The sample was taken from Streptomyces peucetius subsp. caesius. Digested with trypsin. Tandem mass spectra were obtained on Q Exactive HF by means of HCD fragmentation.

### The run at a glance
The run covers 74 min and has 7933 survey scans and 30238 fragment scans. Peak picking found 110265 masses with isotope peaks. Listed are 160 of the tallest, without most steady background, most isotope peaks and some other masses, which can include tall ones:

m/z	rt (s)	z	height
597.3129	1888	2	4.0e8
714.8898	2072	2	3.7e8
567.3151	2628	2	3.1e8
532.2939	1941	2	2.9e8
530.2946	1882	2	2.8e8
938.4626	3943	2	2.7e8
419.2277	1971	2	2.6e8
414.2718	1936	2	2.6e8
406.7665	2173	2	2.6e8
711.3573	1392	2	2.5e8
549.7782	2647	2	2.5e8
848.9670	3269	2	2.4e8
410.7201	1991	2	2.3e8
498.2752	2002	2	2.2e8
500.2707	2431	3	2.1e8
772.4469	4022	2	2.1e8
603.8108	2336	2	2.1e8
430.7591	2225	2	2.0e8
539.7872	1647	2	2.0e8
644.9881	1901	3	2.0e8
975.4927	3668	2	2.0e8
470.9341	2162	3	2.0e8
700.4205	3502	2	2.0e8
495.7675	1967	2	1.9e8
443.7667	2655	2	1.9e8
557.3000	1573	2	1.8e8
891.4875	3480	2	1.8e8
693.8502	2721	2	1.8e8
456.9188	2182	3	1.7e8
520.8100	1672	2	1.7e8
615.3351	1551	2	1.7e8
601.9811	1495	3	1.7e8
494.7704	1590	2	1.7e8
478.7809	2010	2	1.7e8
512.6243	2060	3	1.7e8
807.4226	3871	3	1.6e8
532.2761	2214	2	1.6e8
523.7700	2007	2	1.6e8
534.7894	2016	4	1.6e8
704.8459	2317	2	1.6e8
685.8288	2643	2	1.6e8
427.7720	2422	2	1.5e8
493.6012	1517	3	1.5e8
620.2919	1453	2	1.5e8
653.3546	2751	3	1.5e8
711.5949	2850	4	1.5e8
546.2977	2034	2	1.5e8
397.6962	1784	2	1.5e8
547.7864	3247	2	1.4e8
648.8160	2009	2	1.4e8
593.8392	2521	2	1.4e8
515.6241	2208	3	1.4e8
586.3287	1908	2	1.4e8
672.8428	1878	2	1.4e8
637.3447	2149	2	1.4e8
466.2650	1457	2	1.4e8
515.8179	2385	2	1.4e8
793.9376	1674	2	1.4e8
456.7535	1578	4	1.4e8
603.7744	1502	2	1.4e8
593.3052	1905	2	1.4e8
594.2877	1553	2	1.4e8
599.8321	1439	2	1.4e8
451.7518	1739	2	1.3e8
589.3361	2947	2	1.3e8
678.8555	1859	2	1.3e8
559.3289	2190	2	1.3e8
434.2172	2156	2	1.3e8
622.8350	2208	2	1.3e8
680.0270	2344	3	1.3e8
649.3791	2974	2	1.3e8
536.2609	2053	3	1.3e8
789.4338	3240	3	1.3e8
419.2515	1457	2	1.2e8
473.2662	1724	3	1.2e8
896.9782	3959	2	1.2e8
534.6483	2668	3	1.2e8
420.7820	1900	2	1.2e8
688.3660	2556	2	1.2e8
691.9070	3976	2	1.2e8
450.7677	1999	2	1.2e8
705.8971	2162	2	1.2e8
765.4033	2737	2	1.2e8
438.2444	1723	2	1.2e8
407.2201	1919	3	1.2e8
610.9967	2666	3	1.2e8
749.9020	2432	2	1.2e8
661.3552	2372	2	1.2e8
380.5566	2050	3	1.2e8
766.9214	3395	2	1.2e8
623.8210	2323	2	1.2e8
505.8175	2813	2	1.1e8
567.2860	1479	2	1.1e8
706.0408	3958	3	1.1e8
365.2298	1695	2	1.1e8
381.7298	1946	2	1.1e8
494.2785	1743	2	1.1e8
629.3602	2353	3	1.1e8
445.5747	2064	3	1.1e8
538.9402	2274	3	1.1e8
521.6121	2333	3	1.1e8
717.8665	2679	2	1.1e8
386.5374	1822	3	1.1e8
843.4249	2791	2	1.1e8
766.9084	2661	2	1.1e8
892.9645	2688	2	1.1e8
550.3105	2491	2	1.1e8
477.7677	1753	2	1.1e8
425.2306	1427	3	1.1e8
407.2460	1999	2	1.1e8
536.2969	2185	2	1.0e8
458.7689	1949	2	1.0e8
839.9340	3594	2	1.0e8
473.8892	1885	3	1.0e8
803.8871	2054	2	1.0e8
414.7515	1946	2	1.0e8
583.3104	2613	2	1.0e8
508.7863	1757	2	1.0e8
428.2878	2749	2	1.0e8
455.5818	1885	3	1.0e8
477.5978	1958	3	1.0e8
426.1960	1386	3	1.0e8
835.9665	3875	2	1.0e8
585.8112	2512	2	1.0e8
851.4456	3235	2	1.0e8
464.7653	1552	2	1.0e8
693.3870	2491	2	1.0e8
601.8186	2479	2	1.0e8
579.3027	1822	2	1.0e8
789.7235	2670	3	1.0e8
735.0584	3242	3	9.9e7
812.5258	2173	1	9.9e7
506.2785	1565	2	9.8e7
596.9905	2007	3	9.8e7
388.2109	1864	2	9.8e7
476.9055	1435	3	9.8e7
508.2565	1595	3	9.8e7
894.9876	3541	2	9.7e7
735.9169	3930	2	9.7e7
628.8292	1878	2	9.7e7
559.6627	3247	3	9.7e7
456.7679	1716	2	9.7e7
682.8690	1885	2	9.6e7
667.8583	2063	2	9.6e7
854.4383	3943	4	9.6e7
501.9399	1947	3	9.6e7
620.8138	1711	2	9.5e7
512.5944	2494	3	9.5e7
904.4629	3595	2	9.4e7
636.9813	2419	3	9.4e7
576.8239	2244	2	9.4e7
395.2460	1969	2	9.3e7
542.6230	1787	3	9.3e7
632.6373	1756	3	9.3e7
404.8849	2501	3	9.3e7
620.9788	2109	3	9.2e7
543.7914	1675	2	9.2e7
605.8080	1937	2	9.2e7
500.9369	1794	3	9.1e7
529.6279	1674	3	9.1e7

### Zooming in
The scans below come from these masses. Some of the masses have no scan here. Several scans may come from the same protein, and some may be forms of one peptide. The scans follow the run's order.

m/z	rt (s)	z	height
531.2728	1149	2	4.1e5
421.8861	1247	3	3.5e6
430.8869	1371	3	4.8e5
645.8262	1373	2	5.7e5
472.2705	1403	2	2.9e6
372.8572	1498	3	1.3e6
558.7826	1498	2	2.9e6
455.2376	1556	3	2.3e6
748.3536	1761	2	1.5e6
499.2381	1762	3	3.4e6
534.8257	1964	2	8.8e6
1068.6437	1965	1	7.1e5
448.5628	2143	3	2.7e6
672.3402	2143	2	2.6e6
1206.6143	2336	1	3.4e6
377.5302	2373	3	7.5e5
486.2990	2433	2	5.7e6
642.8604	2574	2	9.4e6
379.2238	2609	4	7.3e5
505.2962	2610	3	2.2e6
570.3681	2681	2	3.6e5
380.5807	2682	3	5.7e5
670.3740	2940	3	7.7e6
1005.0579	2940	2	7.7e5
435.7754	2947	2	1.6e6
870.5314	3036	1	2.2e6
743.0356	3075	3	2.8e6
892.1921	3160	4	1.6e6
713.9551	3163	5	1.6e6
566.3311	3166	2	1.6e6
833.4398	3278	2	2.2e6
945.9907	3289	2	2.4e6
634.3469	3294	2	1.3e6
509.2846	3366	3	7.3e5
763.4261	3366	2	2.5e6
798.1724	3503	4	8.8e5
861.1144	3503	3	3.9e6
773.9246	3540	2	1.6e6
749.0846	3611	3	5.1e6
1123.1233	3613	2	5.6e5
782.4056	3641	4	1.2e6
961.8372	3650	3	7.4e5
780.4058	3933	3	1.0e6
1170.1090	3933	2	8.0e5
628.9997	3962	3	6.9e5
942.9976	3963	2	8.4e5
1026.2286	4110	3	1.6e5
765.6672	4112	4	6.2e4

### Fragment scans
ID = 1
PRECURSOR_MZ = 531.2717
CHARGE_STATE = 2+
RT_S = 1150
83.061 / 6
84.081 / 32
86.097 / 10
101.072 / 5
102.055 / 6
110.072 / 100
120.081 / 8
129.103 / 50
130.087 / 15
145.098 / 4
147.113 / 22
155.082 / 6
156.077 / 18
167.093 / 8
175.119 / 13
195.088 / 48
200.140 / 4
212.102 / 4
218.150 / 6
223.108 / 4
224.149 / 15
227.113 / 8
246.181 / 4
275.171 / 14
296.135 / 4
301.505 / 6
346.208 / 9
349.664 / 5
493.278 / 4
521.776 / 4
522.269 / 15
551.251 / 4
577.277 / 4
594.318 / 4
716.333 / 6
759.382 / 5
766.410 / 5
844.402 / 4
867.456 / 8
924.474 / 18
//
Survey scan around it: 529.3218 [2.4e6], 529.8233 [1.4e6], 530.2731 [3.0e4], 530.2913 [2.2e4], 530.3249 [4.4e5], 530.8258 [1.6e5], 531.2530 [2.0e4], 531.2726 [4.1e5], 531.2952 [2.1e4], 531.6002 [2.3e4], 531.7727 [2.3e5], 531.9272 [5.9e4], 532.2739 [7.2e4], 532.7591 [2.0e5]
Putative IDs:
#1 HGTATTFAGAK: near certain, 99%
Interpreted peaks: 84.081: imm K-NH3; 110.072: imm H; 120.081: imm F; 129.103: y1-H2O; 130.087: y1-NH3; 147.113: y1; 167.093: a2; 195.088: b2; 200.140: y2-H2O; 218.150: y2; 275.171: y3; 296.135: b3; 346.208: y4; 349.664: b7-H2O++; 493.278: y5; 522.269: parent-H2O++; 551.251: b6-H2O; 594.318: y6; 716.333: b7; 766.410: y8; 844.402: b9; 867.456: y9; 924.474: y10

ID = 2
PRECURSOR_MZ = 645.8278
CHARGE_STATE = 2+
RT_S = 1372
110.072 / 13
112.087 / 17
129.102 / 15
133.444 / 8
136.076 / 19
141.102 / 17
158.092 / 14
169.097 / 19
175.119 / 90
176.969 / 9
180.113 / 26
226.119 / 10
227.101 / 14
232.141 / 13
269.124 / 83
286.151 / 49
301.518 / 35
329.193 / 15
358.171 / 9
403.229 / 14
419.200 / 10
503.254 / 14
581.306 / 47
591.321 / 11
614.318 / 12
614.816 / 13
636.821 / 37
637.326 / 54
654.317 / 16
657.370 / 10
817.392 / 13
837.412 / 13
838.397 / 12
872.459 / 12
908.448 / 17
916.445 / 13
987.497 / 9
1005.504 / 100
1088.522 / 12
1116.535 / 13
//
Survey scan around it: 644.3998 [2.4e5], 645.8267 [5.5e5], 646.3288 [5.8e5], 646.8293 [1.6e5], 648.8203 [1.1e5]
Putative IDs:
#1 ERPAAEYVAER: near certain, 99%
Interpreted peaks: 112.087: imm R-NH3; 136.076: imm Y; 141.102: int PA-CO; 158.092: y1-NH3; 169.097: int PA; 175.119: y1; 269.124: b2-NH3; 286.151: b2; 358.171: y3-NH3; 503.254: y9++; 581.306: y10++; 636.821: parent-H2O++; 637.326: y5; 654.317: b6; 817.392: b7; 837.412: y7; 908.448: y8; 916.445: b8; 987.497: b9; 1005.504: y9; 1116.535: b10

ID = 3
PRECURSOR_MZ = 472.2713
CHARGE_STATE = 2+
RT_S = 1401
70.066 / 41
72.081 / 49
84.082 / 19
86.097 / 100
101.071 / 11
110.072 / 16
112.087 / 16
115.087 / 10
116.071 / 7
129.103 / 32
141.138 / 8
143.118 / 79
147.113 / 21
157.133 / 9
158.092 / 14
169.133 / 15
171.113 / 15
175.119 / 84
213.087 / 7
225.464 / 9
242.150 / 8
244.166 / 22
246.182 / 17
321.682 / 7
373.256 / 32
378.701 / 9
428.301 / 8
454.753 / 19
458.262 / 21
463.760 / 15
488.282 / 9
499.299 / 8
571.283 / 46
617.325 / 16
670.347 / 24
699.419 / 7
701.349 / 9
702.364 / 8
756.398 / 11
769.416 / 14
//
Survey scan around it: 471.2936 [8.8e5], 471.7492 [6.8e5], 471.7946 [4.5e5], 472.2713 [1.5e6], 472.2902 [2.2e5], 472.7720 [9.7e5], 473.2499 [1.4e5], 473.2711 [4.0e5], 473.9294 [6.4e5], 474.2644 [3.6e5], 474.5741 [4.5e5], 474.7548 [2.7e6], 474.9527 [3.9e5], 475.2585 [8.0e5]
Putative IDs:
#1 GLREDVVR: near certain, 99%
Interpreted peaks: 72.081: imm V; 86.097: imm L/I; 112.087: imm R-NH3; 143.118: a2; 158.092: y1-NH3; 171.113: b2; 175.119: y1; 373.256: y3; 378.701: y6-NH3++; 463.760: parent-NH3++; 488.282: y4; 571.283: b5; 617.325: y5; 670.347: b6; 756.398: y6-NH3; 769.416: b7

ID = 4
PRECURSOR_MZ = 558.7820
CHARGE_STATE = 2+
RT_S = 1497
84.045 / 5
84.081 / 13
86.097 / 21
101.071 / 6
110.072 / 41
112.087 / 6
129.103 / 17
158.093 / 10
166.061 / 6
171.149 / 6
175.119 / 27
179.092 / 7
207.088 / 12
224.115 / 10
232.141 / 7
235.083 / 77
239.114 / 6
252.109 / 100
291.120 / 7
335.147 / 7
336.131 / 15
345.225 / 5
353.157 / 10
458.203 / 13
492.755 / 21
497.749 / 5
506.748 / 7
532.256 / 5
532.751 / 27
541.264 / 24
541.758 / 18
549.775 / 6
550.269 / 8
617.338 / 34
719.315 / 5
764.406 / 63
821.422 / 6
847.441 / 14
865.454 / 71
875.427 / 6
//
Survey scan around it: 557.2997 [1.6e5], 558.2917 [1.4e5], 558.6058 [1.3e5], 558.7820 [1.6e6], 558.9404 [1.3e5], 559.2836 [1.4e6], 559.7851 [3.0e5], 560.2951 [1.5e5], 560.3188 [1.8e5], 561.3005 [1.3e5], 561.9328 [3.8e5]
Putative IDs:
#1 NHTFGTNLGR: near certain, 99%
Interpreted peaks: 86.097: imm L/I; 110.072: imm H; 112.087: imm R-NH3; 158.093: y1-NH3; 175.119: y1; 224.115: a2; 232.141: y2; 235.083: b2-NH3; 239.114: int HT; 252.109: b2; 335.147: b3-H2O; 336.131: b3-NH3; 345.225: y3; 353.157: b3; 492.755: y9-H2O++; 549.775: parent-H2O++; 550.269: parent-NH3++; 617.338: y6; 764.406: y7; 847.441: y8-H2O; 865.454: y8

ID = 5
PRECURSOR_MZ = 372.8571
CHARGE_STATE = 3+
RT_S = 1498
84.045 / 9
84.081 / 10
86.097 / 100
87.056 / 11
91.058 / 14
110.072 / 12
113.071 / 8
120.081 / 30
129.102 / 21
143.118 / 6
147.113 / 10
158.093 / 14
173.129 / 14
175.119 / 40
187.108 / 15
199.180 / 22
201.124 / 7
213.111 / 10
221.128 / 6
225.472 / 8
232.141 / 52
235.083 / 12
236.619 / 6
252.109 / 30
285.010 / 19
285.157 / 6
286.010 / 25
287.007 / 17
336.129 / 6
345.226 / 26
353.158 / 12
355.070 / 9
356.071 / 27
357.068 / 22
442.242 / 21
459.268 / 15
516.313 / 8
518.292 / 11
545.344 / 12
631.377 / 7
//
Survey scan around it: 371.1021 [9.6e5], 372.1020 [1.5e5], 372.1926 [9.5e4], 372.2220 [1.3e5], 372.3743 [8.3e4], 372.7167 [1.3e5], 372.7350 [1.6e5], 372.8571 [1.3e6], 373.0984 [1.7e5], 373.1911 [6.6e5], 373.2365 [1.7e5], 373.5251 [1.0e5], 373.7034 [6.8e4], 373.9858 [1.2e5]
The same neutral mass as scan 4, at another charge and at about the same time. The peaks in common include that scan's b2, b3, y1, y2 and y3.
Putative IDs:
#1 NHTFGTNLGR: near certain, 99%
Interpreted peaks: 86.097: imm L/I; 87.056: a1; 110.072: imm H; 120.081: imm F; 158.093: y1-NH3; 175.119: y1; 232.141: y2; 235.083: b2-NH3; 252.109: b2; 285.157: int NLG; 336.129: b3-NH3; 345.226: y3; 353.158: b3; 442.242: y4-NH3; 459.268: y4

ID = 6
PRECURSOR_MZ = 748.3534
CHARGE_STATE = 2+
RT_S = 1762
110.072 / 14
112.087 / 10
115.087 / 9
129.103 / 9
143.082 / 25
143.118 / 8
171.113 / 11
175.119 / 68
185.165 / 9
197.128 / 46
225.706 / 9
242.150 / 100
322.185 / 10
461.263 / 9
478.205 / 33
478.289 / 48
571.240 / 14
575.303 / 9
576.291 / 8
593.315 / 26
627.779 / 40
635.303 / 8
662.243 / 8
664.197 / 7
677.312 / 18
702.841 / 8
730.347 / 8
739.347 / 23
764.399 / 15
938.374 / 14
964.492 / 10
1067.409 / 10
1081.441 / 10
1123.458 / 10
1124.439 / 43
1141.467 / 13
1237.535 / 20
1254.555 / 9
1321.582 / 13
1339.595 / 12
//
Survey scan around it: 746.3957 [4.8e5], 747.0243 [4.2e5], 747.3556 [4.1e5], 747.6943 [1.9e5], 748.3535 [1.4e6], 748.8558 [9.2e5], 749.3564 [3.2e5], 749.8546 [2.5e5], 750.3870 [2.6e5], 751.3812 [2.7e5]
Putative IDs:
#1 AAVIGESC(+57.02)DDFRR: near certain, 99%
Interpreted peaks: 112.087: imm R-NH3; 115.087: a2; 143.082: b2; 143.118: int AV-CO; 171.113: int AV; 175.119: y1; 242.150: b3; 461.263: y3-NH3; 478.205: y7++; 478.289: y3; 571.240: y9++; 575.303: y4-H2O; 576.291: y4-NH3; 593.315: y4; 627.779: y10++; 677.312: y11++; 739.347: parent-H2O++; 938.374: y7-NH3; 1123.458: y9-H2O; 1124.439: y9-NH3; 1141.467: y9; 1237.535: y10-NH3; 1254.555: y10; 1321.582: b12

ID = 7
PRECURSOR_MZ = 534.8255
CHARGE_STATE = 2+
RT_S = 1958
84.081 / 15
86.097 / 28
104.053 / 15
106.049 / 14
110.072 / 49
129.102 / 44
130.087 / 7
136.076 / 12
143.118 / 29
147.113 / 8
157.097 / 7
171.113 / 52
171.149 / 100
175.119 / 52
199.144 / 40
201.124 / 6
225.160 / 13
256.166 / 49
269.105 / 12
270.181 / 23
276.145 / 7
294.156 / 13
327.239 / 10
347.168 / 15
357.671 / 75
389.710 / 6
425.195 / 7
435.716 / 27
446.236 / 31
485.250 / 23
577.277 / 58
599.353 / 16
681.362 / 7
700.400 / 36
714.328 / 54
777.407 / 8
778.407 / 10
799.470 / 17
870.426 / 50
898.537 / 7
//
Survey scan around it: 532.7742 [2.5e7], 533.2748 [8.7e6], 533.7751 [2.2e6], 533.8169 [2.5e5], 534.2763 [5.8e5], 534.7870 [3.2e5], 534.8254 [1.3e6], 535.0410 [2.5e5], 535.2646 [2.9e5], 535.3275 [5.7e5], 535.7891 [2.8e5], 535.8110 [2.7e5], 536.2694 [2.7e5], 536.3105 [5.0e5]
Putative IDs:
#1 VAVVTGPNLAK: near certain, 99%
Interpreted peaks: 84.081: imm K-NH3; 86.097: imm L/I; 129.102: y1-H2O; 130.087: y1-NH3; 143.118: a2; 147.113: y1; 171.113: b2; 201.124: y2-NH3; 270.181: b3; 599.353: y6; 700.400: y7; 799.470: y8; 898.537: y9

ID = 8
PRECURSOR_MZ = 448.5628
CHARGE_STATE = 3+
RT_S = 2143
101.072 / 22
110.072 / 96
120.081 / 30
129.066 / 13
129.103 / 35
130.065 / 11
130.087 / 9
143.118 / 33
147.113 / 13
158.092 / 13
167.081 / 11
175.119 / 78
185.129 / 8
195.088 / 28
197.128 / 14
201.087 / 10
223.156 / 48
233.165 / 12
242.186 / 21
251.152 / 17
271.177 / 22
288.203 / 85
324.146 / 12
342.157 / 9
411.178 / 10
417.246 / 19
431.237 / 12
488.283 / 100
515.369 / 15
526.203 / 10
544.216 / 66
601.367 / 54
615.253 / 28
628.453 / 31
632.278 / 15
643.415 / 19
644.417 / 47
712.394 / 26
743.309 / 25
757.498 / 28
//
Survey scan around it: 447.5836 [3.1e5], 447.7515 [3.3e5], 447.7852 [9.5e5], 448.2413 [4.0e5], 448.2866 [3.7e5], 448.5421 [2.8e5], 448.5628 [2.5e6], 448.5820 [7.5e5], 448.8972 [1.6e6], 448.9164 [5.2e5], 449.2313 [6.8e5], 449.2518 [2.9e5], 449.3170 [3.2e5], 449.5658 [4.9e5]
Putative IDs:
#1 HGFSDAQIAEIR: near certain, 99%
Interpreted peaks: 101.072: imm Q; 110.072: imm H; 120.081: imm F; 158.092: y1-NH3; 175.119: y1; 185.129: int IA; 195.088: b2; 201.087: int AE; 271.177: y2-NH3; 288.203: y2; 324.146: b3-H2O; 342.157: b3; 411.178: b4-H2O; 417.246: y3; 488.283: y4; 526.203: b5-H2O; 544.216: b5; 601.367: y5; 615.253: b6; 712.394: y6-NH3; 743.309: b7

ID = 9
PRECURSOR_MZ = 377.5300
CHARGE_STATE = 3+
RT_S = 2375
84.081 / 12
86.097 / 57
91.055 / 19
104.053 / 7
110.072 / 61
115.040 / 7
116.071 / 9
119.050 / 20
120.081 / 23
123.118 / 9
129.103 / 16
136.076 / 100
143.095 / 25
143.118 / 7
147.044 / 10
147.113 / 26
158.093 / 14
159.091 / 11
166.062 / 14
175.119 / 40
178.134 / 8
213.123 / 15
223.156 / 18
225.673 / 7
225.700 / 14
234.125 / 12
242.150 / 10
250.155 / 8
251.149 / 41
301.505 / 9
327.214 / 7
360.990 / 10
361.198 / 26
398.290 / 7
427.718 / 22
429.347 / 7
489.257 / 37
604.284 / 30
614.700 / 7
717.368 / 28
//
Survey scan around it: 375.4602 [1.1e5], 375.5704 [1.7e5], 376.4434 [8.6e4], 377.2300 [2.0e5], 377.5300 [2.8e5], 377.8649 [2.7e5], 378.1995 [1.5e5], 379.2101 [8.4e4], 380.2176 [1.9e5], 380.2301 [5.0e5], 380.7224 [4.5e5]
Putative IDs:
#1 YLHIDGAWR: near certain, 99%
Interpreted peaks: 86.097: imm L/I; 110.072: imm H; 136.076: imm Y; 158.093: y1-NH3; 159.091: imm W; 175.119: y1; 223.156: int LH-CO; 251.149: int LH; 361.198: y2; 427.718: y7++; 489.257: y4; 604.284: y5; 717.368: y6

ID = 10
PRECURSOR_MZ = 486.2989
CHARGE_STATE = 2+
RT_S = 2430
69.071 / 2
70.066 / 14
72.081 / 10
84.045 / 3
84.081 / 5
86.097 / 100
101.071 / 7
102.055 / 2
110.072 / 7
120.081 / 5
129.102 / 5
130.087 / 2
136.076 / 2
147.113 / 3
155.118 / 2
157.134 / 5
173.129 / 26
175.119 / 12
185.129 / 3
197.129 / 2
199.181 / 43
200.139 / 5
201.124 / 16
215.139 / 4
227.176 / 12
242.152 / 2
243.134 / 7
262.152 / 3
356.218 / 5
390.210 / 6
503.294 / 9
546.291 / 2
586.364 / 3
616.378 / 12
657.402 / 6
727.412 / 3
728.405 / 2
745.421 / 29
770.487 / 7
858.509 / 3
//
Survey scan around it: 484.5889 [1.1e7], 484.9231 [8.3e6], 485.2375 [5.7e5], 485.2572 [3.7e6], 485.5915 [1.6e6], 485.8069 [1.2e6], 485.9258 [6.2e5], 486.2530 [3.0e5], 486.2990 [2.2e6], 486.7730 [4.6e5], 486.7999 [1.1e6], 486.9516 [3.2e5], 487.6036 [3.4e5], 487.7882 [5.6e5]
Putative IDs:
#1 IIELIQSR: near certain, 99%
Interpreted peaks: 84.045: imm E-H2O; 86.097: imm L/I; 101.071: imm Q; 102.055: imm E; 175.119: y1; 199.181: a2; 215.139: int IE-CO; 227.176: b2; 242.152: int IQ; 243.134: int IE; 262.152: y2; 356.218: b3; 390.210: y3; 503.294: y4; 616.378: y5; 727.412: y6-H2O; 745.421: y6; 858.509: y7

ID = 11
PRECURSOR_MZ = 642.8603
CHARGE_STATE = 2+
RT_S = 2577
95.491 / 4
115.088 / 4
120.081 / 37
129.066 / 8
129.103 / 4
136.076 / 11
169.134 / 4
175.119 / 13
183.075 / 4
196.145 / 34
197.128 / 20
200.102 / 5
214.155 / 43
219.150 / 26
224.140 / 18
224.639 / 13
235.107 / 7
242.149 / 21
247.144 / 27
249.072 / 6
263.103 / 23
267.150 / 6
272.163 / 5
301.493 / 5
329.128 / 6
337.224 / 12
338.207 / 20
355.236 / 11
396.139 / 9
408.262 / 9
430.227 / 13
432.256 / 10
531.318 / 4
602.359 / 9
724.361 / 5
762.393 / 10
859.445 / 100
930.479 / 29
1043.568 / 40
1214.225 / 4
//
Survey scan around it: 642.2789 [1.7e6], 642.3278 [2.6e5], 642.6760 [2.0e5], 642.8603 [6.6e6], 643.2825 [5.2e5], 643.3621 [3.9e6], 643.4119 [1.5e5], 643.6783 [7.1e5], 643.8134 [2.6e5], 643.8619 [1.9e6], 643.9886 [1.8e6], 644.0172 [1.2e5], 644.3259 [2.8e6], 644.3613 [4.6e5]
Putative IDs:
#1 QILAPC(+57.02)AVGSLR: near certain, 99%
Interpreted peaks: 175.119: y1; 214.155: a2; 224.140: b2-H2O; 242.149: b2; 329.128: int APC(+57.02); 337.224: b3-H2O; 338.207: b3-NH3; 355.236: b3; 408.262: b4-H2O; 430.227: y8++; 432.256: y4; 531.318: y5; 602.359: y6; 762.393: y7; 859.445: y8; 930.479: y9; 1043.568: y10

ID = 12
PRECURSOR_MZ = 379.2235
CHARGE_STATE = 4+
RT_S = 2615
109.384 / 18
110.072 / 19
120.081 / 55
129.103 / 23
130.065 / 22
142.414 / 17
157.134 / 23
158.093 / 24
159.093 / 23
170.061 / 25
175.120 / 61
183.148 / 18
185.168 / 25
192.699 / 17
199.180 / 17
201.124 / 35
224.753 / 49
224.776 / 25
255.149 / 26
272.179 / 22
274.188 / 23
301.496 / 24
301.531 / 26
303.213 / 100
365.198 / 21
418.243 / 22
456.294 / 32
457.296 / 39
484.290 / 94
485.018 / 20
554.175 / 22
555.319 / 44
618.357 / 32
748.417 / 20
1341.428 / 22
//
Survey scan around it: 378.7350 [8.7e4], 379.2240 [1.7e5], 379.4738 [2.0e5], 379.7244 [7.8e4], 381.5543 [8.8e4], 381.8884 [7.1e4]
Putative IDs:
#1 VRLDALVETVDKR: near certain, 99%
Interpreted peaks: 158.093: y1-NH3; 175.120: y1; 303.213: y2; 365.198: y6-H2O++; 418.243: y3; 456.294: a4; 484.290: b4; 555.319: b5; 618.357: y5

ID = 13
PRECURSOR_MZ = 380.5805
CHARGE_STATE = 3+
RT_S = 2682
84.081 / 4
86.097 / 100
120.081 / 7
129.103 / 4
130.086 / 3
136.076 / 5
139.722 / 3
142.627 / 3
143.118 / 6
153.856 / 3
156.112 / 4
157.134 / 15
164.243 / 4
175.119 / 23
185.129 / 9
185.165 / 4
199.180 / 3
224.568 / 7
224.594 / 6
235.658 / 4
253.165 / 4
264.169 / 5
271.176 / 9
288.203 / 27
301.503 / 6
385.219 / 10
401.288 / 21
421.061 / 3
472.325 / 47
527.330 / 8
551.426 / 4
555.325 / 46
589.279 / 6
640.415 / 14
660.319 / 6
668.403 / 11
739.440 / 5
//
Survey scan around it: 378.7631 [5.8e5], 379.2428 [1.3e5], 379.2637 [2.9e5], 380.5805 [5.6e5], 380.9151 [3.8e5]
Putative IDs:
#1 LRDIGIAIIR: near certain, 99%
Interpreted peaks: 86.097: imm L/I; 157.134: int IA-CO; 175.119: y1; 185.129: int IA; 253.165: b2-NH3; 271.176: y2-NH3; 288.203: y2; 385.219: b3; 401.288: y3; 472.325: y4; 527.330: a5; 555.325: b5; 640.415: a6; 668.403: b6; 739.440: b7

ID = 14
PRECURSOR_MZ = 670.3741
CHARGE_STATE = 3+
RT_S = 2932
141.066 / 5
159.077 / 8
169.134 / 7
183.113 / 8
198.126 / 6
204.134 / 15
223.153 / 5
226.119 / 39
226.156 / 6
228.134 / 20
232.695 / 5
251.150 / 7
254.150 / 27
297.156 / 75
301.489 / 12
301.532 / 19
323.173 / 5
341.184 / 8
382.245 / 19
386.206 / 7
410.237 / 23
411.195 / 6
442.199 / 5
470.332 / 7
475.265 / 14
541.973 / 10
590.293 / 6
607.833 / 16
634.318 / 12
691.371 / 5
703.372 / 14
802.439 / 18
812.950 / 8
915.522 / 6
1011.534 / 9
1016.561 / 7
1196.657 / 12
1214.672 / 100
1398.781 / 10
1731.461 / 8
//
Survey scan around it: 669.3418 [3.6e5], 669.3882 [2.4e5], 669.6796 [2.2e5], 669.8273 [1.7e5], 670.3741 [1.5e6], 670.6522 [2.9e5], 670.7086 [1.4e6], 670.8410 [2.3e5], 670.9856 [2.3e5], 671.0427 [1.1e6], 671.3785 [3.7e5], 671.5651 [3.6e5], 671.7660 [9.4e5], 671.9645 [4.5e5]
Putative IDs:
#1 GTLNPQAIPTTIVLDRDGK: near certain, 99%
Interpreted peaks: 141.066: b2-H2O; 159.077: b2; 204.134: y2; 226.119: int PQ; 228.134: int LN; 254.150: b3-H2O; 297.156: int PQA; 386.206: b4; 410.237: int PQAI; 411.195: int NPQA; 475.265: y4; 590.293: y5; 607.833: y11++; 703.372: y6; 802.439: y7; 915.522: y8; 1016.561: y9; 1196.657: y11-H2O; 1214.672: y11; 1398.781: y13

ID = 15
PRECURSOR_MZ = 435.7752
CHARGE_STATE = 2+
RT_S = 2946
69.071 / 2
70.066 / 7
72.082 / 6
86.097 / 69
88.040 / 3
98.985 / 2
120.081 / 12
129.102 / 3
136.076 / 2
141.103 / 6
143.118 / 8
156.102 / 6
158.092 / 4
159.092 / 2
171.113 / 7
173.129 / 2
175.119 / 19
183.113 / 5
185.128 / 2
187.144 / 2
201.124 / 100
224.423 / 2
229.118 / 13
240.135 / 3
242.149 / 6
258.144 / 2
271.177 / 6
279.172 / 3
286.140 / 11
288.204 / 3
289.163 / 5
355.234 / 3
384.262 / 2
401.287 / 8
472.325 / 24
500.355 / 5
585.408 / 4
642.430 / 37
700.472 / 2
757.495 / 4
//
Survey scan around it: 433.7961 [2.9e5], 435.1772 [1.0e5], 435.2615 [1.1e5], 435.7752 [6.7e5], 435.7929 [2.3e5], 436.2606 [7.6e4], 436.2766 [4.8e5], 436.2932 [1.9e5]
Against scan 13, this peptide measures about 269.18 Da lighter. The peaks in common include scan 13's y1, y2, y3 and y4. Shifted by that mass: that scan's b5 to 286.140 (b3 here).
Putative IDs:
#1 DIGIAIIR: near certain, 99%
Interpreted peaks: 86.097: imm L/I; 88.040: a1; 143.118: int IG-CO; 158.092: y1-NH3; 171.113: int IG; 175.119: y1; 185.128: int IA; 201.124: a2; 229.118: b2; 242.149: int GIA; 258.144: a3; 271.177: y2-NH3; 286.140: b3; 288.204: y2; 355.234: int IGIA; 384.262: y3-NH3; 401.287: y3; 472.325: y4; 585.408: y5; 642.430: y6

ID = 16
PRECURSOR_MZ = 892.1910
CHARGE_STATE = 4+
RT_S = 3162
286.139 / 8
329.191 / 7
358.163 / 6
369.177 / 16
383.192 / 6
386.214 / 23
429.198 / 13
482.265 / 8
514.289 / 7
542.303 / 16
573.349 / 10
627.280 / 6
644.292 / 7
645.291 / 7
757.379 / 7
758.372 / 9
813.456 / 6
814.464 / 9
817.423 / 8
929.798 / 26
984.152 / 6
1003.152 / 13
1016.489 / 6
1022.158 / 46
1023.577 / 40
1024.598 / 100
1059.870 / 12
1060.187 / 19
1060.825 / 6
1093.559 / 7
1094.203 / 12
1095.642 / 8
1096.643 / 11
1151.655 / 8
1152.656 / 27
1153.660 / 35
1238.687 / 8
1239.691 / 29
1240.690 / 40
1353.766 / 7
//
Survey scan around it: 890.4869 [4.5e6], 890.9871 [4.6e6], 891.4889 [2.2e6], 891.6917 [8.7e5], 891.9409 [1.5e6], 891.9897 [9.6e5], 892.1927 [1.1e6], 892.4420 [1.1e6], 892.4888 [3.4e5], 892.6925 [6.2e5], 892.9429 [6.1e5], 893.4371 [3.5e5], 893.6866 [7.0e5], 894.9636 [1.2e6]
Putative IDs:
#1 GVETLGGYPVVVRPSFTMGGAGSGFAHDEDELRR picked at isotope +2: toss-up, 60%
#2 anything else: toss-up, 40%
Interpreted peaks: 286.139: b3; 358.163: int DEL; 369.177: b4-H2O; 482.265: b5-H2O; 573.349: y4; 817.423: y6; 929.798: y26+++; 984.152: y27+++; 1003.152: y28+++; 1022.158: y29+++; 1059.870: y30+++; 1093.559: y31+++

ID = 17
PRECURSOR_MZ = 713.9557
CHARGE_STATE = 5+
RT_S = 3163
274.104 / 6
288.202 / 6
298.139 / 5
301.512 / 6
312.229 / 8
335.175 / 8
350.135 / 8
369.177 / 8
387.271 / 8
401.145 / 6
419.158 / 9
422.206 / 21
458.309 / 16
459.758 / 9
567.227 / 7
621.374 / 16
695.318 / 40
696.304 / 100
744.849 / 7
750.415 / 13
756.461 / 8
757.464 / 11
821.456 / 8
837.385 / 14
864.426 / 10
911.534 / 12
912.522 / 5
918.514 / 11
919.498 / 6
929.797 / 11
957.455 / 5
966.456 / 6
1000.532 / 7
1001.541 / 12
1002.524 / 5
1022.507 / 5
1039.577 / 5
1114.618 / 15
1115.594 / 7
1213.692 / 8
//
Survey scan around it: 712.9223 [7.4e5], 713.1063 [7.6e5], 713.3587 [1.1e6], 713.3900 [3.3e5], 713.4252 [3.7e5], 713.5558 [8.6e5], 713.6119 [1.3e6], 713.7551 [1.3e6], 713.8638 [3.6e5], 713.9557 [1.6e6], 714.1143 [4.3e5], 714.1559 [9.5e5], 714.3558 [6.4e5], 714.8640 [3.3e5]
Putative IDs:
#1 GVETLGGYPVVVRPSFTMGGAGSGFAHDEDELRR picked at isotope +2: toss-up, 60%
#2 anything else: toss-up, 40%
Interpreted peaks: 369.177: b4-H2O; 744.849: y13++; 837.385: y16++; 864.426: y24+++; 929.797: y26+++

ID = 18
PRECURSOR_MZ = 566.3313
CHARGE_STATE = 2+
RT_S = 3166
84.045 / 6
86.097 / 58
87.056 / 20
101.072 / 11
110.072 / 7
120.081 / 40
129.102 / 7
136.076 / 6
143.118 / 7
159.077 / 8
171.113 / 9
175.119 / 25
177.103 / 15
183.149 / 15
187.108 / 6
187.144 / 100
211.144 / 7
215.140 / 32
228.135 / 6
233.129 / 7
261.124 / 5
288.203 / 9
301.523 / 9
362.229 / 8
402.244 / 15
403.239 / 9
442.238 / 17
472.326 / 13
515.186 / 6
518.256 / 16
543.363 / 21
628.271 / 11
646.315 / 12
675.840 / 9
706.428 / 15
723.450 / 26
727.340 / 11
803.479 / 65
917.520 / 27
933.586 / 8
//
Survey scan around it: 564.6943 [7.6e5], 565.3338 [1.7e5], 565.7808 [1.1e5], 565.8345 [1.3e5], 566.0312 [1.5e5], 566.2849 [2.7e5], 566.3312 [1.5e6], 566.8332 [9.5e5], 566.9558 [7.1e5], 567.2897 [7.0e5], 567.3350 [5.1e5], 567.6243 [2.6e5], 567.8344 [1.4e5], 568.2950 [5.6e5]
Putative IDs:
#1 TLNPYAALLR: near certain, 99%
Interpreted peaks: 86.097: imm L/I; 87.056: imm N; 136.076: imm Y; 175.119: y1; 187.144: a2; 215.140: b2; 228.135: int LN; 233.129: int PY-CO; 261.124: int PY; 288.203: y2; 402.244: y7++; 472.326: y4; 543.363: y5; 706.428: y6; 803.479: y7; 917.520: y8

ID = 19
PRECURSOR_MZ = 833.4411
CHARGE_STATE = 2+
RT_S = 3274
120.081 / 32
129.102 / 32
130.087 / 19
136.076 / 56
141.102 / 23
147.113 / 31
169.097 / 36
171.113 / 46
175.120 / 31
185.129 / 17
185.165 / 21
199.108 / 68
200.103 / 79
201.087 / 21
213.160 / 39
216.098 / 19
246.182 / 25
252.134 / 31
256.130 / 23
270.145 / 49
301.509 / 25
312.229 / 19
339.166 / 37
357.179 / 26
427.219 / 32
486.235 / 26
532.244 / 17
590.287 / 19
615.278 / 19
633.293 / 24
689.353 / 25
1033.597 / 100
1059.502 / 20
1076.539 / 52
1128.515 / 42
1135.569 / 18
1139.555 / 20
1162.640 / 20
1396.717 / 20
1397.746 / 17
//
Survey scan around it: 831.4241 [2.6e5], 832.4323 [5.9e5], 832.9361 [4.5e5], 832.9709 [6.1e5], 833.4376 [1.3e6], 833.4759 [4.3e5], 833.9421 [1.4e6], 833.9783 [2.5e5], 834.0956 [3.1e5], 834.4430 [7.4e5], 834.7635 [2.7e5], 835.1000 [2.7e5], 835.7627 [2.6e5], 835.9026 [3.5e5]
Putative IDs:
#1 TPASFEPTLDYVVVK: near certain, 99%
Interpreted peaks: 120.081: imm F; 129.102: y1-H2O; 130.087: y1-NH3; 136.076: imm Y; 141.102: int PA-CO; 147.113: y1; 169.097: int PA; 171.113: a2; 199.108: b2; 246.182: y2; 252.134: b3-H2O; 256.130: int PAS; 270.145: b3; 339.166: b4-H2O; 357.179: b4; 427.219: int PTLD; 486.235: b5-H2O; 532.244: int PASFE; 590.287: int PTLDY; 615.278: b6-H2O; 633.293: b6; 689.353: int PTLDYV; 1033.597: y9; 1059.502: b10; 1162.640: y10

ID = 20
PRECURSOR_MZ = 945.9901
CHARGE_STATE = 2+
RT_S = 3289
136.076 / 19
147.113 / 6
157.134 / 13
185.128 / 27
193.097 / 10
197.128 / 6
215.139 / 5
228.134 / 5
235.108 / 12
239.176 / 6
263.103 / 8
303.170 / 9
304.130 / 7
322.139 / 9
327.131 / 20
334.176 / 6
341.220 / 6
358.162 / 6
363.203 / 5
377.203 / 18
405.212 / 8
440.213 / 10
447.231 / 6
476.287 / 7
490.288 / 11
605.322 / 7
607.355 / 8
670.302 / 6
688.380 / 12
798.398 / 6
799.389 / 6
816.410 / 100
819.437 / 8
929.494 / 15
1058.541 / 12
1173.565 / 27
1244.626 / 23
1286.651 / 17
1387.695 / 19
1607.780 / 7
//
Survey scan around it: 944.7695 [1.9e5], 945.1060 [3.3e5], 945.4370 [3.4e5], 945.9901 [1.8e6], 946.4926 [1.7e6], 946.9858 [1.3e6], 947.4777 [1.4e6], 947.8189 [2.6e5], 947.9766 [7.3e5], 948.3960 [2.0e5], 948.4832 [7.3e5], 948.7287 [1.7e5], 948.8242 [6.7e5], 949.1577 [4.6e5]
Putative IDs:
#1 LAVGYTLDEIPNDITEK: near certain, 99%
Interpreted peaks: 136.076: imm Y; 147.113: y1; 157.134: a2; 185.128: b2; 197.128: int TL-H2O; 215.139: int TL; 228.134: int AVG; 304.130: int GYT-H2O; 322.139: int GYT; 327.131: int PND; 341.220: b4; 358.162: int LDE; 377.203: y3; 440.213: int IPND; 490.288: y4; 670.302: int PNDITE; 798.398: y7-H2O; 799.389: y7-NH3; 816.410: y7; 929.494: y8; 1058.541: y9; 1173.565: y10; 1387.695: y12; 1607.780: y14

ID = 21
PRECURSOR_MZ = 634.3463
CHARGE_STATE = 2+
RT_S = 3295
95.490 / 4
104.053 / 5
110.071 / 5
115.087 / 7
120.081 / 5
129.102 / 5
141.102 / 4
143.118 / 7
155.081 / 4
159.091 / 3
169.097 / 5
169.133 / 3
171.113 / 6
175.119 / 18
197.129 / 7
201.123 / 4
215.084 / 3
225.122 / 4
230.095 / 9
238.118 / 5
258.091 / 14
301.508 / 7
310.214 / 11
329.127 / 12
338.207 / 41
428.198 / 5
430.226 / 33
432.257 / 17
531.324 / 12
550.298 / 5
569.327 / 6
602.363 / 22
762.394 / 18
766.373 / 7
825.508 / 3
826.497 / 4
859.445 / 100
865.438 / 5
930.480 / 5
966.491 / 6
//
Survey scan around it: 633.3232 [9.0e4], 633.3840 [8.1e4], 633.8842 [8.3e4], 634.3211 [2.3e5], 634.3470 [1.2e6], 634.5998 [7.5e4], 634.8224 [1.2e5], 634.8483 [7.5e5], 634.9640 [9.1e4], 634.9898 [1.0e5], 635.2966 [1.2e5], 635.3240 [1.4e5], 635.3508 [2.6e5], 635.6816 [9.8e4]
Against scan 11, the neutral mass is about 17.03 Da lighter. The peaks in common include that scan's y1, y4, y5, y6, y7, y8, y8++ and y9. Shifted by that mass: that scan's b2 to 225.122, b3 to 338.207.
Putative IDs:
#1 (-17.03)-QILAPC(+57.02)AVGSLR: near certain, 99%
Interpreted peaks: 141.102: int AP-CO; 143.118: int AV-CO; 169.097: int AP; 171.113: int AV; 175.119: y1; 197.129: a2; 201.123: int SL; 225.122: b2; 230.095: int PC(+57.02)-CO; 258.091: int PC(+57.02); 310.214: a3; 329.127: int APC(+57.02); 338.207: b3; 428.198: int PC(+57.02)AV; 430.226: y8++; 432.257: y4; 531.324: y5; 602.363: y6; 762.394: y7; 859.445: y8; 930.480: y9

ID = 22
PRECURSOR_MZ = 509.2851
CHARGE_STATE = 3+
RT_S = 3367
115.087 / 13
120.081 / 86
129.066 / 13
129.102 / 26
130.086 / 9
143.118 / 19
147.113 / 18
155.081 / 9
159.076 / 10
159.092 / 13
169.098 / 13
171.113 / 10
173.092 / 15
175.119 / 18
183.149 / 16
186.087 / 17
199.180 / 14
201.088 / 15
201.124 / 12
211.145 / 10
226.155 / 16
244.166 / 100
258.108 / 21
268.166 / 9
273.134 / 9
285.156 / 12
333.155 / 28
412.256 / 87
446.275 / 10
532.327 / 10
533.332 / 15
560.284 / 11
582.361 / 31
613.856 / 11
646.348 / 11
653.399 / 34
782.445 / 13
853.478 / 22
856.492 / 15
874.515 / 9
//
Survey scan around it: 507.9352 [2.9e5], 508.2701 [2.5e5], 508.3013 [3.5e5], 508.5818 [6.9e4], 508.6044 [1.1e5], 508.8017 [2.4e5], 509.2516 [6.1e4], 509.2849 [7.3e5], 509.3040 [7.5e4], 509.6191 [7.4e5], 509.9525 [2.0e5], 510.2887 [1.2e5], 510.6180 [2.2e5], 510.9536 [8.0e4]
Putative IDs:
#1 GAFGQVLAEAGLPAPK: near certain, 99%
Interpreted peaks: 120.081: imm F; 129.066: b2; 129.102: y1-H2O; 130.086: y1-NH3; 143.118: int GL-CO; 147.113: y1; 169.098: int PA; 171.113: int GL; 173.092: int AE-CO; 183.149: int LP-CO; 186.087: int GQ; 201.088: int AE; 211.145: int LP; 226.155: y2-H2O; 244.166: y2; 258.108: int EAG; 268.166: int GLP; 285.156: int GQV; 333.155: b4; 412.256: y4; 560.284: b6; 582.361: y6; 653.399: y7; 782.445: y8; 853.478: y9

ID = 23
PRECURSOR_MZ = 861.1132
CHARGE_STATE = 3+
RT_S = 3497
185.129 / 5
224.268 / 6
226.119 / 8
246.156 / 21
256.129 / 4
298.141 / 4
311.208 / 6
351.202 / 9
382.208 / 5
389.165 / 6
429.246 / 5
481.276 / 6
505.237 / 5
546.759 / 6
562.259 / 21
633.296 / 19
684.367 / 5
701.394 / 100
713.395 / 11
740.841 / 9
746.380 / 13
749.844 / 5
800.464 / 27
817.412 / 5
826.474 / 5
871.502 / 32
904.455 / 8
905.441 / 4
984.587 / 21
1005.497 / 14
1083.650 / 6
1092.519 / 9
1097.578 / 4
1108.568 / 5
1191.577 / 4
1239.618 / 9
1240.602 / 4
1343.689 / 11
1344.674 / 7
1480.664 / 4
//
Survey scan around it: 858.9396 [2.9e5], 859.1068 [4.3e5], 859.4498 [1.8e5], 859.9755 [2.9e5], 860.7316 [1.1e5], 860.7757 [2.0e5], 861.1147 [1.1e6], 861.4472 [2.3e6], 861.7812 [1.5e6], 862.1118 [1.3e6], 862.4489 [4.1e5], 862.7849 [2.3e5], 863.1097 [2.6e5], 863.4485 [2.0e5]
Putative IDs:
#1 ATTDPAEALHGADFTVLAVPSQTLR: very likely, 90%
Interpreted peaks: 185.129: int AL; 256.129: b3-H2O; 298.141: int PAE; 351.202: y6++; 389.165: b4; 684.367: y6-NH3; 701.394: y6; 740.841: b15-H2O++; 749.844: b15++; 800.464: y7; 871.502: y8; 984.587: y9; 1083.650: y10; 1480.664: b15-H2O

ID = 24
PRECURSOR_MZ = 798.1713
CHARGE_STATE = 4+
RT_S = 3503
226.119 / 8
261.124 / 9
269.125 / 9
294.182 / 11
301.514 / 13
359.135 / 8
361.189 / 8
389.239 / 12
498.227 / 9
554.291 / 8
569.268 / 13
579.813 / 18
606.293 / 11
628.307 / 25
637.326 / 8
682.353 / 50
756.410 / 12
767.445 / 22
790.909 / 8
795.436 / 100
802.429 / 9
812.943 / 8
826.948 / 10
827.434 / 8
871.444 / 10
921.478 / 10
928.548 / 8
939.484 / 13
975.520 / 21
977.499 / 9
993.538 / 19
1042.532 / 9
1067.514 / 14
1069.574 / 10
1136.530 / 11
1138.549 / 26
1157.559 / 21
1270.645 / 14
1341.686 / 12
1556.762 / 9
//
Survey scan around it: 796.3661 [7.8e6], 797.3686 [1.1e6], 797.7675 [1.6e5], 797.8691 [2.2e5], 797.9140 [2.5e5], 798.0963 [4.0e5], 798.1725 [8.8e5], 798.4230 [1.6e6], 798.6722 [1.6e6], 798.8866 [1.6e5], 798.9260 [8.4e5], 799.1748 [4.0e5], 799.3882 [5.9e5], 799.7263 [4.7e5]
Putative IDs:
#1 ERPDALLPTLGGQTALNTAISMHEQGVLEK: very likely, 90%
Interpreted peaks: 269.125: b2-NH3; 389.239: y3; 498.227: b4; 554.291: int PTLGGQ; 569.268: b5; 682.353: b6; 767.445: a7; 795.436: b7; 802.429: y7; 921.478: y17++; 939.484: y8; 975.520: b9-H2O; 993.538: b9; 1042.532: y20++; 1157.559: y10; 1270.645: y11; 1341.686: y12; 1556.762: y14

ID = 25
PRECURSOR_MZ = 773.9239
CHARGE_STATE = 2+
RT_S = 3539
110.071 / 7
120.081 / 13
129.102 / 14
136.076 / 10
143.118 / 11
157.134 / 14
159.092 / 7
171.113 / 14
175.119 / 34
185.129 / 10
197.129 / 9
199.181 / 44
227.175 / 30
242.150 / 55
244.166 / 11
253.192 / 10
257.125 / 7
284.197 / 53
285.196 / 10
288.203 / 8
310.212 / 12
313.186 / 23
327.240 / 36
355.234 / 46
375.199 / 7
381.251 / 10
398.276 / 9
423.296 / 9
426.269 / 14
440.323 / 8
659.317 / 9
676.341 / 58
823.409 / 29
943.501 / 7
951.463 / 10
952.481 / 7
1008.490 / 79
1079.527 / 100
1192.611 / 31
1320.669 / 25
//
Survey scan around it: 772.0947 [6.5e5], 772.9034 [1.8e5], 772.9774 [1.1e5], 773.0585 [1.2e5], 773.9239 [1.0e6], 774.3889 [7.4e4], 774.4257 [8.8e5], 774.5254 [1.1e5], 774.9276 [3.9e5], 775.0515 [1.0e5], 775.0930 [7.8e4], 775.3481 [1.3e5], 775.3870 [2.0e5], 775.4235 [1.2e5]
Putative IDs:
#1 LLGAIAGQFPGFAER: near certain, 99%
Interpreted peaks: 120.081: imm F; 143.118: int LG-CO; 157.134: int AI-CO; 171.113: int LG; 175.119: y1; 185.129: int AI; 199.181: a2; 227.175: b2; 242.150: int LGA; 257.125: int AGQ; 284.197: b3; 313.186: int GAIA; 327.240: a4; 355.234: b4; 375.199: y3; 659.317: y6-NH3; 676.341: y6; 823.409: y7; 951.463: y8; 1008.490: y9; 1079.527: y10; 1192.611: y11; 1320.669: y13

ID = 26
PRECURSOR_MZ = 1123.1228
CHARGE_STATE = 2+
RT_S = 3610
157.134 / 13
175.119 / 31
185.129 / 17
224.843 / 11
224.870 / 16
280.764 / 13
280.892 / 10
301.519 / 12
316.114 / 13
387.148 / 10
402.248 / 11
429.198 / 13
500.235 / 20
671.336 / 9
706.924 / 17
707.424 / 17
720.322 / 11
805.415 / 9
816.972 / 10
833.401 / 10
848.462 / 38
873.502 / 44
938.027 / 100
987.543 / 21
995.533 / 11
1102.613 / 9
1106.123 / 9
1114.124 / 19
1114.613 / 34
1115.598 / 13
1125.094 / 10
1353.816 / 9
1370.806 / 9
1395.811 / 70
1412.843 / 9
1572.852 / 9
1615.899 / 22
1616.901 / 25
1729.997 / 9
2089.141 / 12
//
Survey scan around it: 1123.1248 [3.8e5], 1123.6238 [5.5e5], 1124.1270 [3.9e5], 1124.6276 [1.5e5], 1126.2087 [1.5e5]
Putative IDs:
#1 AIADEIGYPVLVRPSYVLGGR: very likely, 90%
Interpreted peaks: 157.134: a2; 175.119: y1; 185.129: b2; 316.114: int ADE; 402.248: y4; 429.198: int IADE; 500.235: b5; 706.924: y13++; 707.424: y13++ iso1; 816.972: y15++; 833.401: b8; 848.462: y8; 873.502: y16++; 938.027: y17++; 987.543: y9-NH3; 995.533: y18++; 1114.124: parent-H2O++; 1114.613: parent-NH3++; 1395.811: y13-NH3; 1412.843: y13; 1615.899: y15-NH3; 1616.901: y15-NH3 iso1

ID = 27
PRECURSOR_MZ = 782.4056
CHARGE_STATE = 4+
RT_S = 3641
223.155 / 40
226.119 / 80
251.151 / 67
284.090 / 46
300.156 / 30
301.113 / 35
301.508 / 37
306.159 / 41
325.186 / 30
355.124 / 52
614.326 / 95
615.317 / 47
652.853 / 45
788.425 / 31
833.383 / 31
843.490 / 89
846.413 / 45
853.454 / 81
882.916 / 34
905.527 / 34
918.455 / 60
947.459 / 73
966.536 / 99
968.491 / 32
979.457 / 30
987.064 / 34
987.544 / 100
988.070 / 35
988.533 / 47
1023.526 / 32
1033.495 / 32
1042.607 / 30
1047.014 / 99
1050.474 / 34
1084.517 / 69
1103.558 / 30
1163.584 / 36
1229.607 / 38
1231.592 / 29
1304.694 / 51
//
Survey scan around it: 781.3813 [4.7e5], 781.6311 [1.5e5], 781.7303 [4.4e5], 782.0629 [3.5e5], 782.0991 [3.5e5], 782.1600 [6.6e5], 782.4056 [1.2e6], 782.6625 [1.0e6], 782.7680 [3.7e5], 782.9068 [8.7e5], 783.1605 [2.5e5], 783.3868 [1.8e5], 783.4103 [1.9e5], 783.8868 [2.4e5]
Putative IDs: not identified

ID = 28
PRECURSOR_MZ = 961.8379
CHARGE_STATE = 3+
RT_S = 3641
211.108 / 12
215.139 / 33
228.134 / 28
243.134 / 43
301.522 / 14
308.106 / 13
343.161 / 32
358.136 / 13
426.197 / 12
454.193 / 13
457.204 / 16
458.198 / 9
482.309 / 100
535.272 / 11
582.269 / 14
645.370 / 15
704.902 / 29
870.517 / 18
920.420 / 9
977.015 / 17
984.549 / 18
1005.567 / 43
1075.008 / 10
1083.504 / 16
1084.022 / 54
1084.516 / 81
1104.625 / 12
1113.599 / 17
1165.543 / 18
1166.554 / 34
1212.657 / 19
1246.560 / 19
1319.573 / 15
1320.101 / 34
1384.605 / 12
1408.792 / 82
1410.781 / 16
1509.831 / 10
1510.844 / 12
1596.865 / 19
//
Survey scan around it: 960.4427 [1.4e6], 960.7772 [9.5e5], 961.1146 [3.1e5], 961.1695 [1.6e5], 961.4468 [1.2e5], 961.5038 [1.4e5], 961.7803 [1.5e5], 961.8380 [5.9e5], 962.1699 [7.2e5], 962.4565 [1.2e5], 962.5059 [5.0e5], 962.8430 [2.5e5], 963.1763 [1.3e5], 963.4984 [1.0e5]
Putative IDs:
#1 VQNDLFDVGADLSTPVVENPKYPPLR: very likely, 90%
Interpreted peaks: 211.108: b2-NH3; 228.134: b2; 343.161: int NDL; 358.136: int QND; 457.204: b4; 482.309: y4; 645.370: y5; 704.902: y12++; 870.517: y7; 977.015: y18++; 984.549: y8; 1113.599: y9; 1212.657: y10; 1408.792: y12; 1509.831: y13; 1510.844: y13 iso1; 1596.865: y14

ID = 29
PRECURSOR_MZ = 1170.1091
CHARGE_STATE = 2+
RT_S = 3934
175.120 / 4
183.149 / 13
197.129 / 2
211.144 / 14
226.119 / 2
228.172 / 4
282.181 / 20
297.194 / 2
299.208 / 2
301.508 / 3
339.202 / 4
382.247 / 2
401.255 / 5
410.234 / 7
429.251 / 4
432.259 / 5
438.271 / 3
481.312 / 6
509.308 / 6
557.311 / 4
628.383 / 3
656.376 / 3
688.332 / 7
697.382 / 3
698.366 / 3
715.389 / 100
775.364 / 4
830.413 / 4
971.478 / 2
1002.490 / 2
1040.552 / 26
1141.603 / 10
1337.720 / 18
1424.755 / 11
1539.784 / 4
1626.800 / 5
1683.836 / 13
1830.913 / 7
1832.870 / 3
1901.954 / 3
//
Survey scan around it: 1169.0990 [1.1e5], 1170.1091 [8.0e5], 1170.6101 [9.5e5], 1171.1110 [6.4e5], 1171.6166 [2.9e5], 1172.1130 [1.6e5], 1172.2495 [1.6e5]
Putative IDs:
#1 AGVPLAFGSDSPVTPLDPWGTVR: near certain, 99%
Interpreted peaks: 175.120: y1; 183.149: int PL-CO; 197.129: int VP; 211.144: int PL; 282.181: int PLA; 429.251: int PLAF; 432.259: y4; 438.271: b5; 481.312: a6; 509.308: b6; 628.383: a7; 656.376: b7; 697.382: y6-H2O; 698.366: y6-NH3; 715.389: y6; 830.413: y7; 1002.490: b11; 1040.552: y9; 1141.603: y10; 1337.720: y12; 1424.755: y13; 1539.784: y14; 1626.800: y15; 1683.836: y16; 1830.913: y17; 1901.954: y18

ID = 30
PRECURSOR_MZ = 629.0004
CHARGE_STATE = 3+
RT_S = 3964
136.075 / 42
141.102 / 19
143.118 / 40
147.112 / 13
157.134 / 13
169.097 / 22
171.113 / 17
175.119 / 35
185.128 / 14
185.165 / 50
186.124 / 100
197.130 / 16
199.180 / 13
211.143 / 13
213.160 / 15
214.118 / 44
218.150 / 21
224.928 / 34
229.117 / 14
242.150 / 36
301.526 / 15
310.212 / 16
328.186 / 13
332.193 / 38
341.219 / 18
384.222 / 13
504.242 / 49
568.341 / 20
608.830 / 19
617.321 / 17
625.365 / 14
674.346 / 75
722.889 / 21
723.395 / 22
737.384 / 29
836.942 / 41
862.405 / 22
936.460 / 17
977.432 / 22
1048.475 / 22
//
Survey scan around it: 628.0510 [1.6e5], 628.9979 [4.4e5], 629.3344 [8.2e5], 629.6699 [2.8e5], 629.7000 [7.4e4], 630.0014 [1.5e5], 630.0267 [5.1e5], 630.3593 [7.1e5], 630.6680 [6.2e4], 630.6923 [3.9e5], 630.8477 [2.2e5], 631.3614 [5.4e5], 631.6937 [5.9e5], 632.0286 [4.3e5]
Putative IDs:
#1 NVIGLAVGIADGMGLGDNAK: near certain, 99%
Interpreted peaks: 143.118: int IG-CO; 147.112: y1; 157.134: int LA-CO; 171.113: int IG; 185.128: int LA; 185.165: int VI-CO; 186.124: a2; 213.160: int VI; 214.118: b2; 218.150: y2; 242.150: int GLA; 332.193: y3; 341.219: int GLAV; 384.222: b4; 504.242: y5; 568.341: b6; 617.321: y6; 674.346: y7; 862.405: y9; 977.432: y10; 1048.475: y11

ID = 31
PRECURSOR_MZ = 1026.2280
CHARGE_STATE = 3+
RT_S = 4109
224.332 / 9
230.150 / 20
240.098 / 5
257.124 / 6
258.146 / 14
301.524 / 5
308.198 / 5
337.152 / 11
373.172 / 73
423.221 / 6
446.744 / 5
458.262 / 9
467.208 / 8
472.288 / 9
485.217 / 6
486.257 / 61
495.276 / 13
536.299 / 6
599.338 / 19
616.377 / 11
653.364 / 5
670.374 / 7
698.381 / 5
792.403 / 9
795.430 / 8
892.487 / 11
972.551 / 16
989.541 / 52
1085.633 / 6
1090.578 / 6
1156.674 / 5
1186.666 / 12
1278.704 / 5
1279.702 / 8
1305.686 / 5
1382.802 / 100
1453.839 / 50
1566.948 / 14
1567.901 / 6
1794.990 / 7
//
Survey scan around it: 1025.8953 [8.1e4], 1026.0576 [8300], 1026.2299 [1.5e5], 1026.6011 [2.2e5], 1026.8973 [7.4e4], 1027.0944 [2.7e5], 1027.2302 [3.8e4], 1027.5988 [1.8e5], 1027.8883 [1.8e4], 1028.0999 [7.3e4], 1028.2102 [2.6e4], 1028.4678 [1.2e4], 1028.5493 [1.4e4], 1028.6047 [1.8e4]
Putative IDs:
#1 QQPMPPLPP(+15.99)LDLLAELTNTPPPPETPVR picked at isotope +2: long shot, 30%
#2 QQPMPPLP(+15.99)PLDLLAELTNTPPPPETPVR picked at isotope +2: long shot, 30%
#3 QQPM(+15.99)PPLPPLDLLAELTNTPPPPETPVR picked at isotope +2: long shot, 20%
#4 anything else: long shot, 20%
Localization is not certain.
Interpreted peaks under the best match: 240.098: b2-NH3; 257.124: b2; 308.198: int PPL; 337.152: b3-NH3; 446.744: y8++; 467.208: b4-H2O; 472.288: y4; 485.217: b4; 495.276: y9++; 698.381: y6; 792.403: b7; 795.430: y7; 892.487: y8; 989.541: y9; 1090.578: y10; 1305.686: y12

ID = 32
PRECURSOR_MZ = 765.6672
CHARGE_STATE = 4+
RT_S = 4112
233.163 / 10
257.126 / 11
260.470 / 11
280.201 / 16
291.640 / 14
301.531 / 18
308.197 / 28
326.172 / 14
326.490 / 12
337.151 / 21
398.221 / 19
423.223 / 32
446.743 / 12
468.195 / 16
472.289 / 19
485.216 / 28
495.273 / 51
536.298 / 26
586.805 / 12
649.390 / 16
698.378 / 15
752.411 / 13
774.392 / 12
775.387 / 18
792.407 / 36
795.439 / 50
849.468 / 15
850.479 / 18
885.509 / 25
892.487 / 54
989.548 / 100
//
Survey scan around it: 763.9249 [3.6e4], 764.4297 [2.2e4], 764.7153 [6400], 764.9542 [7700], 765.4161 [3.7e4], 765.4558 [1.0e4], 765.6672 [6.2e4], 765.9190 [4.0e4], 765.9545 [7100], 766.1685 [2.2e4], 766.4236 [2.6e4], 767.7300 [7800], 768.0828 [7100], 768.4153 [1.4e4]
Putative IDs:
#1 QQPMPPLPPLDLLAELTNTPPPPETPVR picked at isotope +1: very likely, 85%
#2 anything else: long shot, 15%
Interpreted peaks: 257.126: b2; 308.197: int PPL; 326.172: int PLD; 337.151: b3-NH3; 398.221: y7++; 423.223: int PPLD; 446.743: y8++; 468.195: b4-NH3; 472.289: y4; 485.216: b4; 495.273: y9++; 649.390: int PPLDLL; 698.378: y6; 774.392: y14++; 775.387: b7-NH3; 792.407: b7; 795.439: y7; 892.487: y8; 989.548: y9

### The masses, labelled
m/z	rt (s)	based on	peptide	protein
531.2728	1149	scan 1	HGTATTFAGAK	carB
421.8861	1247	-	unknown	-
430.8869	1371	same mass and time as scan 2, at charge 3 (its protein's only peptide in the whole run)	ERPAAEYVAER	M20/M25/M40 family metallo-hydrolase (A0ABY6IHW1) (rests on one peptide)
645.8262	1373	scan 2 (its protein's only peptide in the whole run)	ERPAAEYVAER	M20/M25/M40 family metallo-hydrolase (A0ABY6IHW1) (rests on one peptide)
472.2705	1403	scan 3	GLREDVVR	carB
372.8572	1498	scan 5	NHTFGTNLGR	gpsA
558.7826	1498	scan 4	NHTFGTNLGR	gpsA
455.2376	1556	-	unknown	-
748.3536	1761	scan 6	AAVIGESC(+57.02)DDFRR	-
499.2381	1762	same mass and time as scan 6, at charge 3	AAVIGESC(+57.02)DDFRR	-
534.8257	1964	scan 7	VAVVTGPNLAK	gpsA
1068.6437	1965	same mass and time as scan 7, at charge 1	VAVVTGPNLAK	gpsA
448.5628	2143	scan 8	HGFSDAQIAEIR	carB
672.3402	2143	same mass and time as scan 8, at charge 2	HGFSDAQIAEIR	carB
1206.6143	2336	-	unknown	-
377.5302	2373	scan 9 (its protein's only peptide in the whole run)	YLHIDGAWR	GNAT family N-acetyltransferase (A0ABY6I9X0) (rests on one peptide)
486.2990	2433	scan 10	IIELIQSR	-
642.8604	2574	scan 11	QILAPC(+57.02)AVGSLR	-
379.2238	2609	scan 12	VRLDALVETVDKR	-
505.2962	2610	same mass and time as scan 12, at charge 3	VRLDALVETVDKR	-
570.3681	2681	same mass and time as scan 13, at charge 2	LRDIGIAIIR	carB
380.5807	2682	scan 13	LRDIGIAIIR	carB
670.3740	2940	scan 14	GTLNPQAIPTTIVLDRDGK	-
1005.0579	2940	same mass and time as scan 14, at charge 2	GTLNPQAIPTTIVLDRDGK	-
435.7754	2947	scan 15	DIGIAIIR	carB
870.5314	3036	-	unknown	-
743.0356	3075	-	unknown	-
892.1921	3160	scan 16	GVETLGGYPVVVRPSFTMGGAGSGFAHDEDELRR picked at isotope +2 (uncertain)	carB, if the peptide is right
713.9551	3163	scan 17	GVETLGGYPVVVRPSFTMGGAGSGFAHDEDELRR picked at isotope +2 (uncertain)	carB, if the peptide is right
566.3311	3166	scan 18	TLNPYAALLR	Amidohydrolase (A0ABY6I5K2)
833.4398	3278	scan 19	TPASFEPTLDYVVVK	carB
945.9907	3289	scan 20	LAVGYTLDEIPNDITEK	carB
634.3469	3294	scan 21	(-17.03)-QILAPC(+57.02)AVGSLR	-
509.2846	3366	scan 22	GAFGQVLAEAGLPAPK	carB
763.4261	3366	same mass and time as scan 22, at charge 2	GAFGQVLAEAGLPAPK	carB
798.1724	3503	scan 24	ERPDALLPTLGGQTALNTAISMHEQGVLEK	carB
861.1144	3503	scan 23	ATTDPAEALHGADFTVLAVPSQTLR	gpsA
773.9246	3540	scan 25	LLGAIAGQFPGFAER	-
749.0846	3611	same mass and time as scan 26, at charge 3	AIADEIGYPVLVRPSYVLGGR	carB
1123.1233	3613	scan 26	AIADEIGYPVLVRPSYVLGGR	carB
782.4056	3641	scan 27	unknown	-
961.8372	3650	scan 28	VQNDLFDVGADLSTPVVENPKYPPLR	-
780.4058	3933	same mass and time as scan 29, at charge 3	AGVPLAFGSDSPVTPLDPWGTVR	Amidohydrolase (A0ABY6I5K2)
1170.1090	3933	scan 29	AGVPLAFGSDSPVTPLDPWGTVR	Amidohydrolase (A0ABY6I5K2)
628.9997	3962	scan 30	NVIGLAVGIADGMGLGDNAK	gpsA
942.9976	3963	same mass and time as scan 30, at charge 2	NVIGLAVGIADGMGLGDNAK	gpsA
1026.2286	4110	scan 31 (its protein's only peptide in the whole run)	QQPMPPLPP(+15.99)LDLLAELTNTPPPPETPVR picked at isotope +2 (site uncertain)	D-alanyl-D-alanine carboxypeptidase (A0ABY6I9R8) (rests on one peptide)
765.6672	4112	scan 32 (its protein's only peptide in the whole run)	QQPMPPLPPLDLLAELTNTPPPPETPVR picked at isotope +1	D-alanyl-D-alanine carboxypeptidase (A0ABY6I9R8) (rests on one peptide)

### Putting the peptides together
- Scans 1, 3, 8, 13, 15, 19, 20, 22, 24 and 26: 10 peptides of Carbamoyl phosphate synthase large chain (carB, A0ABY6I2E7). These scans cover residues 81-110, 270-279, 332-363, 495-514 and 679-726 of its 1102 residues. Scans 16 and 17 may belong here too.
- Scans 4, 5, 7, 23 and 30: 4 peptides of Glycerol-3-phosphate dehydrogenase [NAD(P)+] (gpsA, A0ABY6IG04). These scans cover residues 64-88, 134-144, 195-214 and 259-268 of its 336 residues.
- Scans 18 and 29: 2 peptides of Amidohydrolase (OGH68_05830, A0ABY6I5K2). These scans cover residues 411-443 of its 547 residues.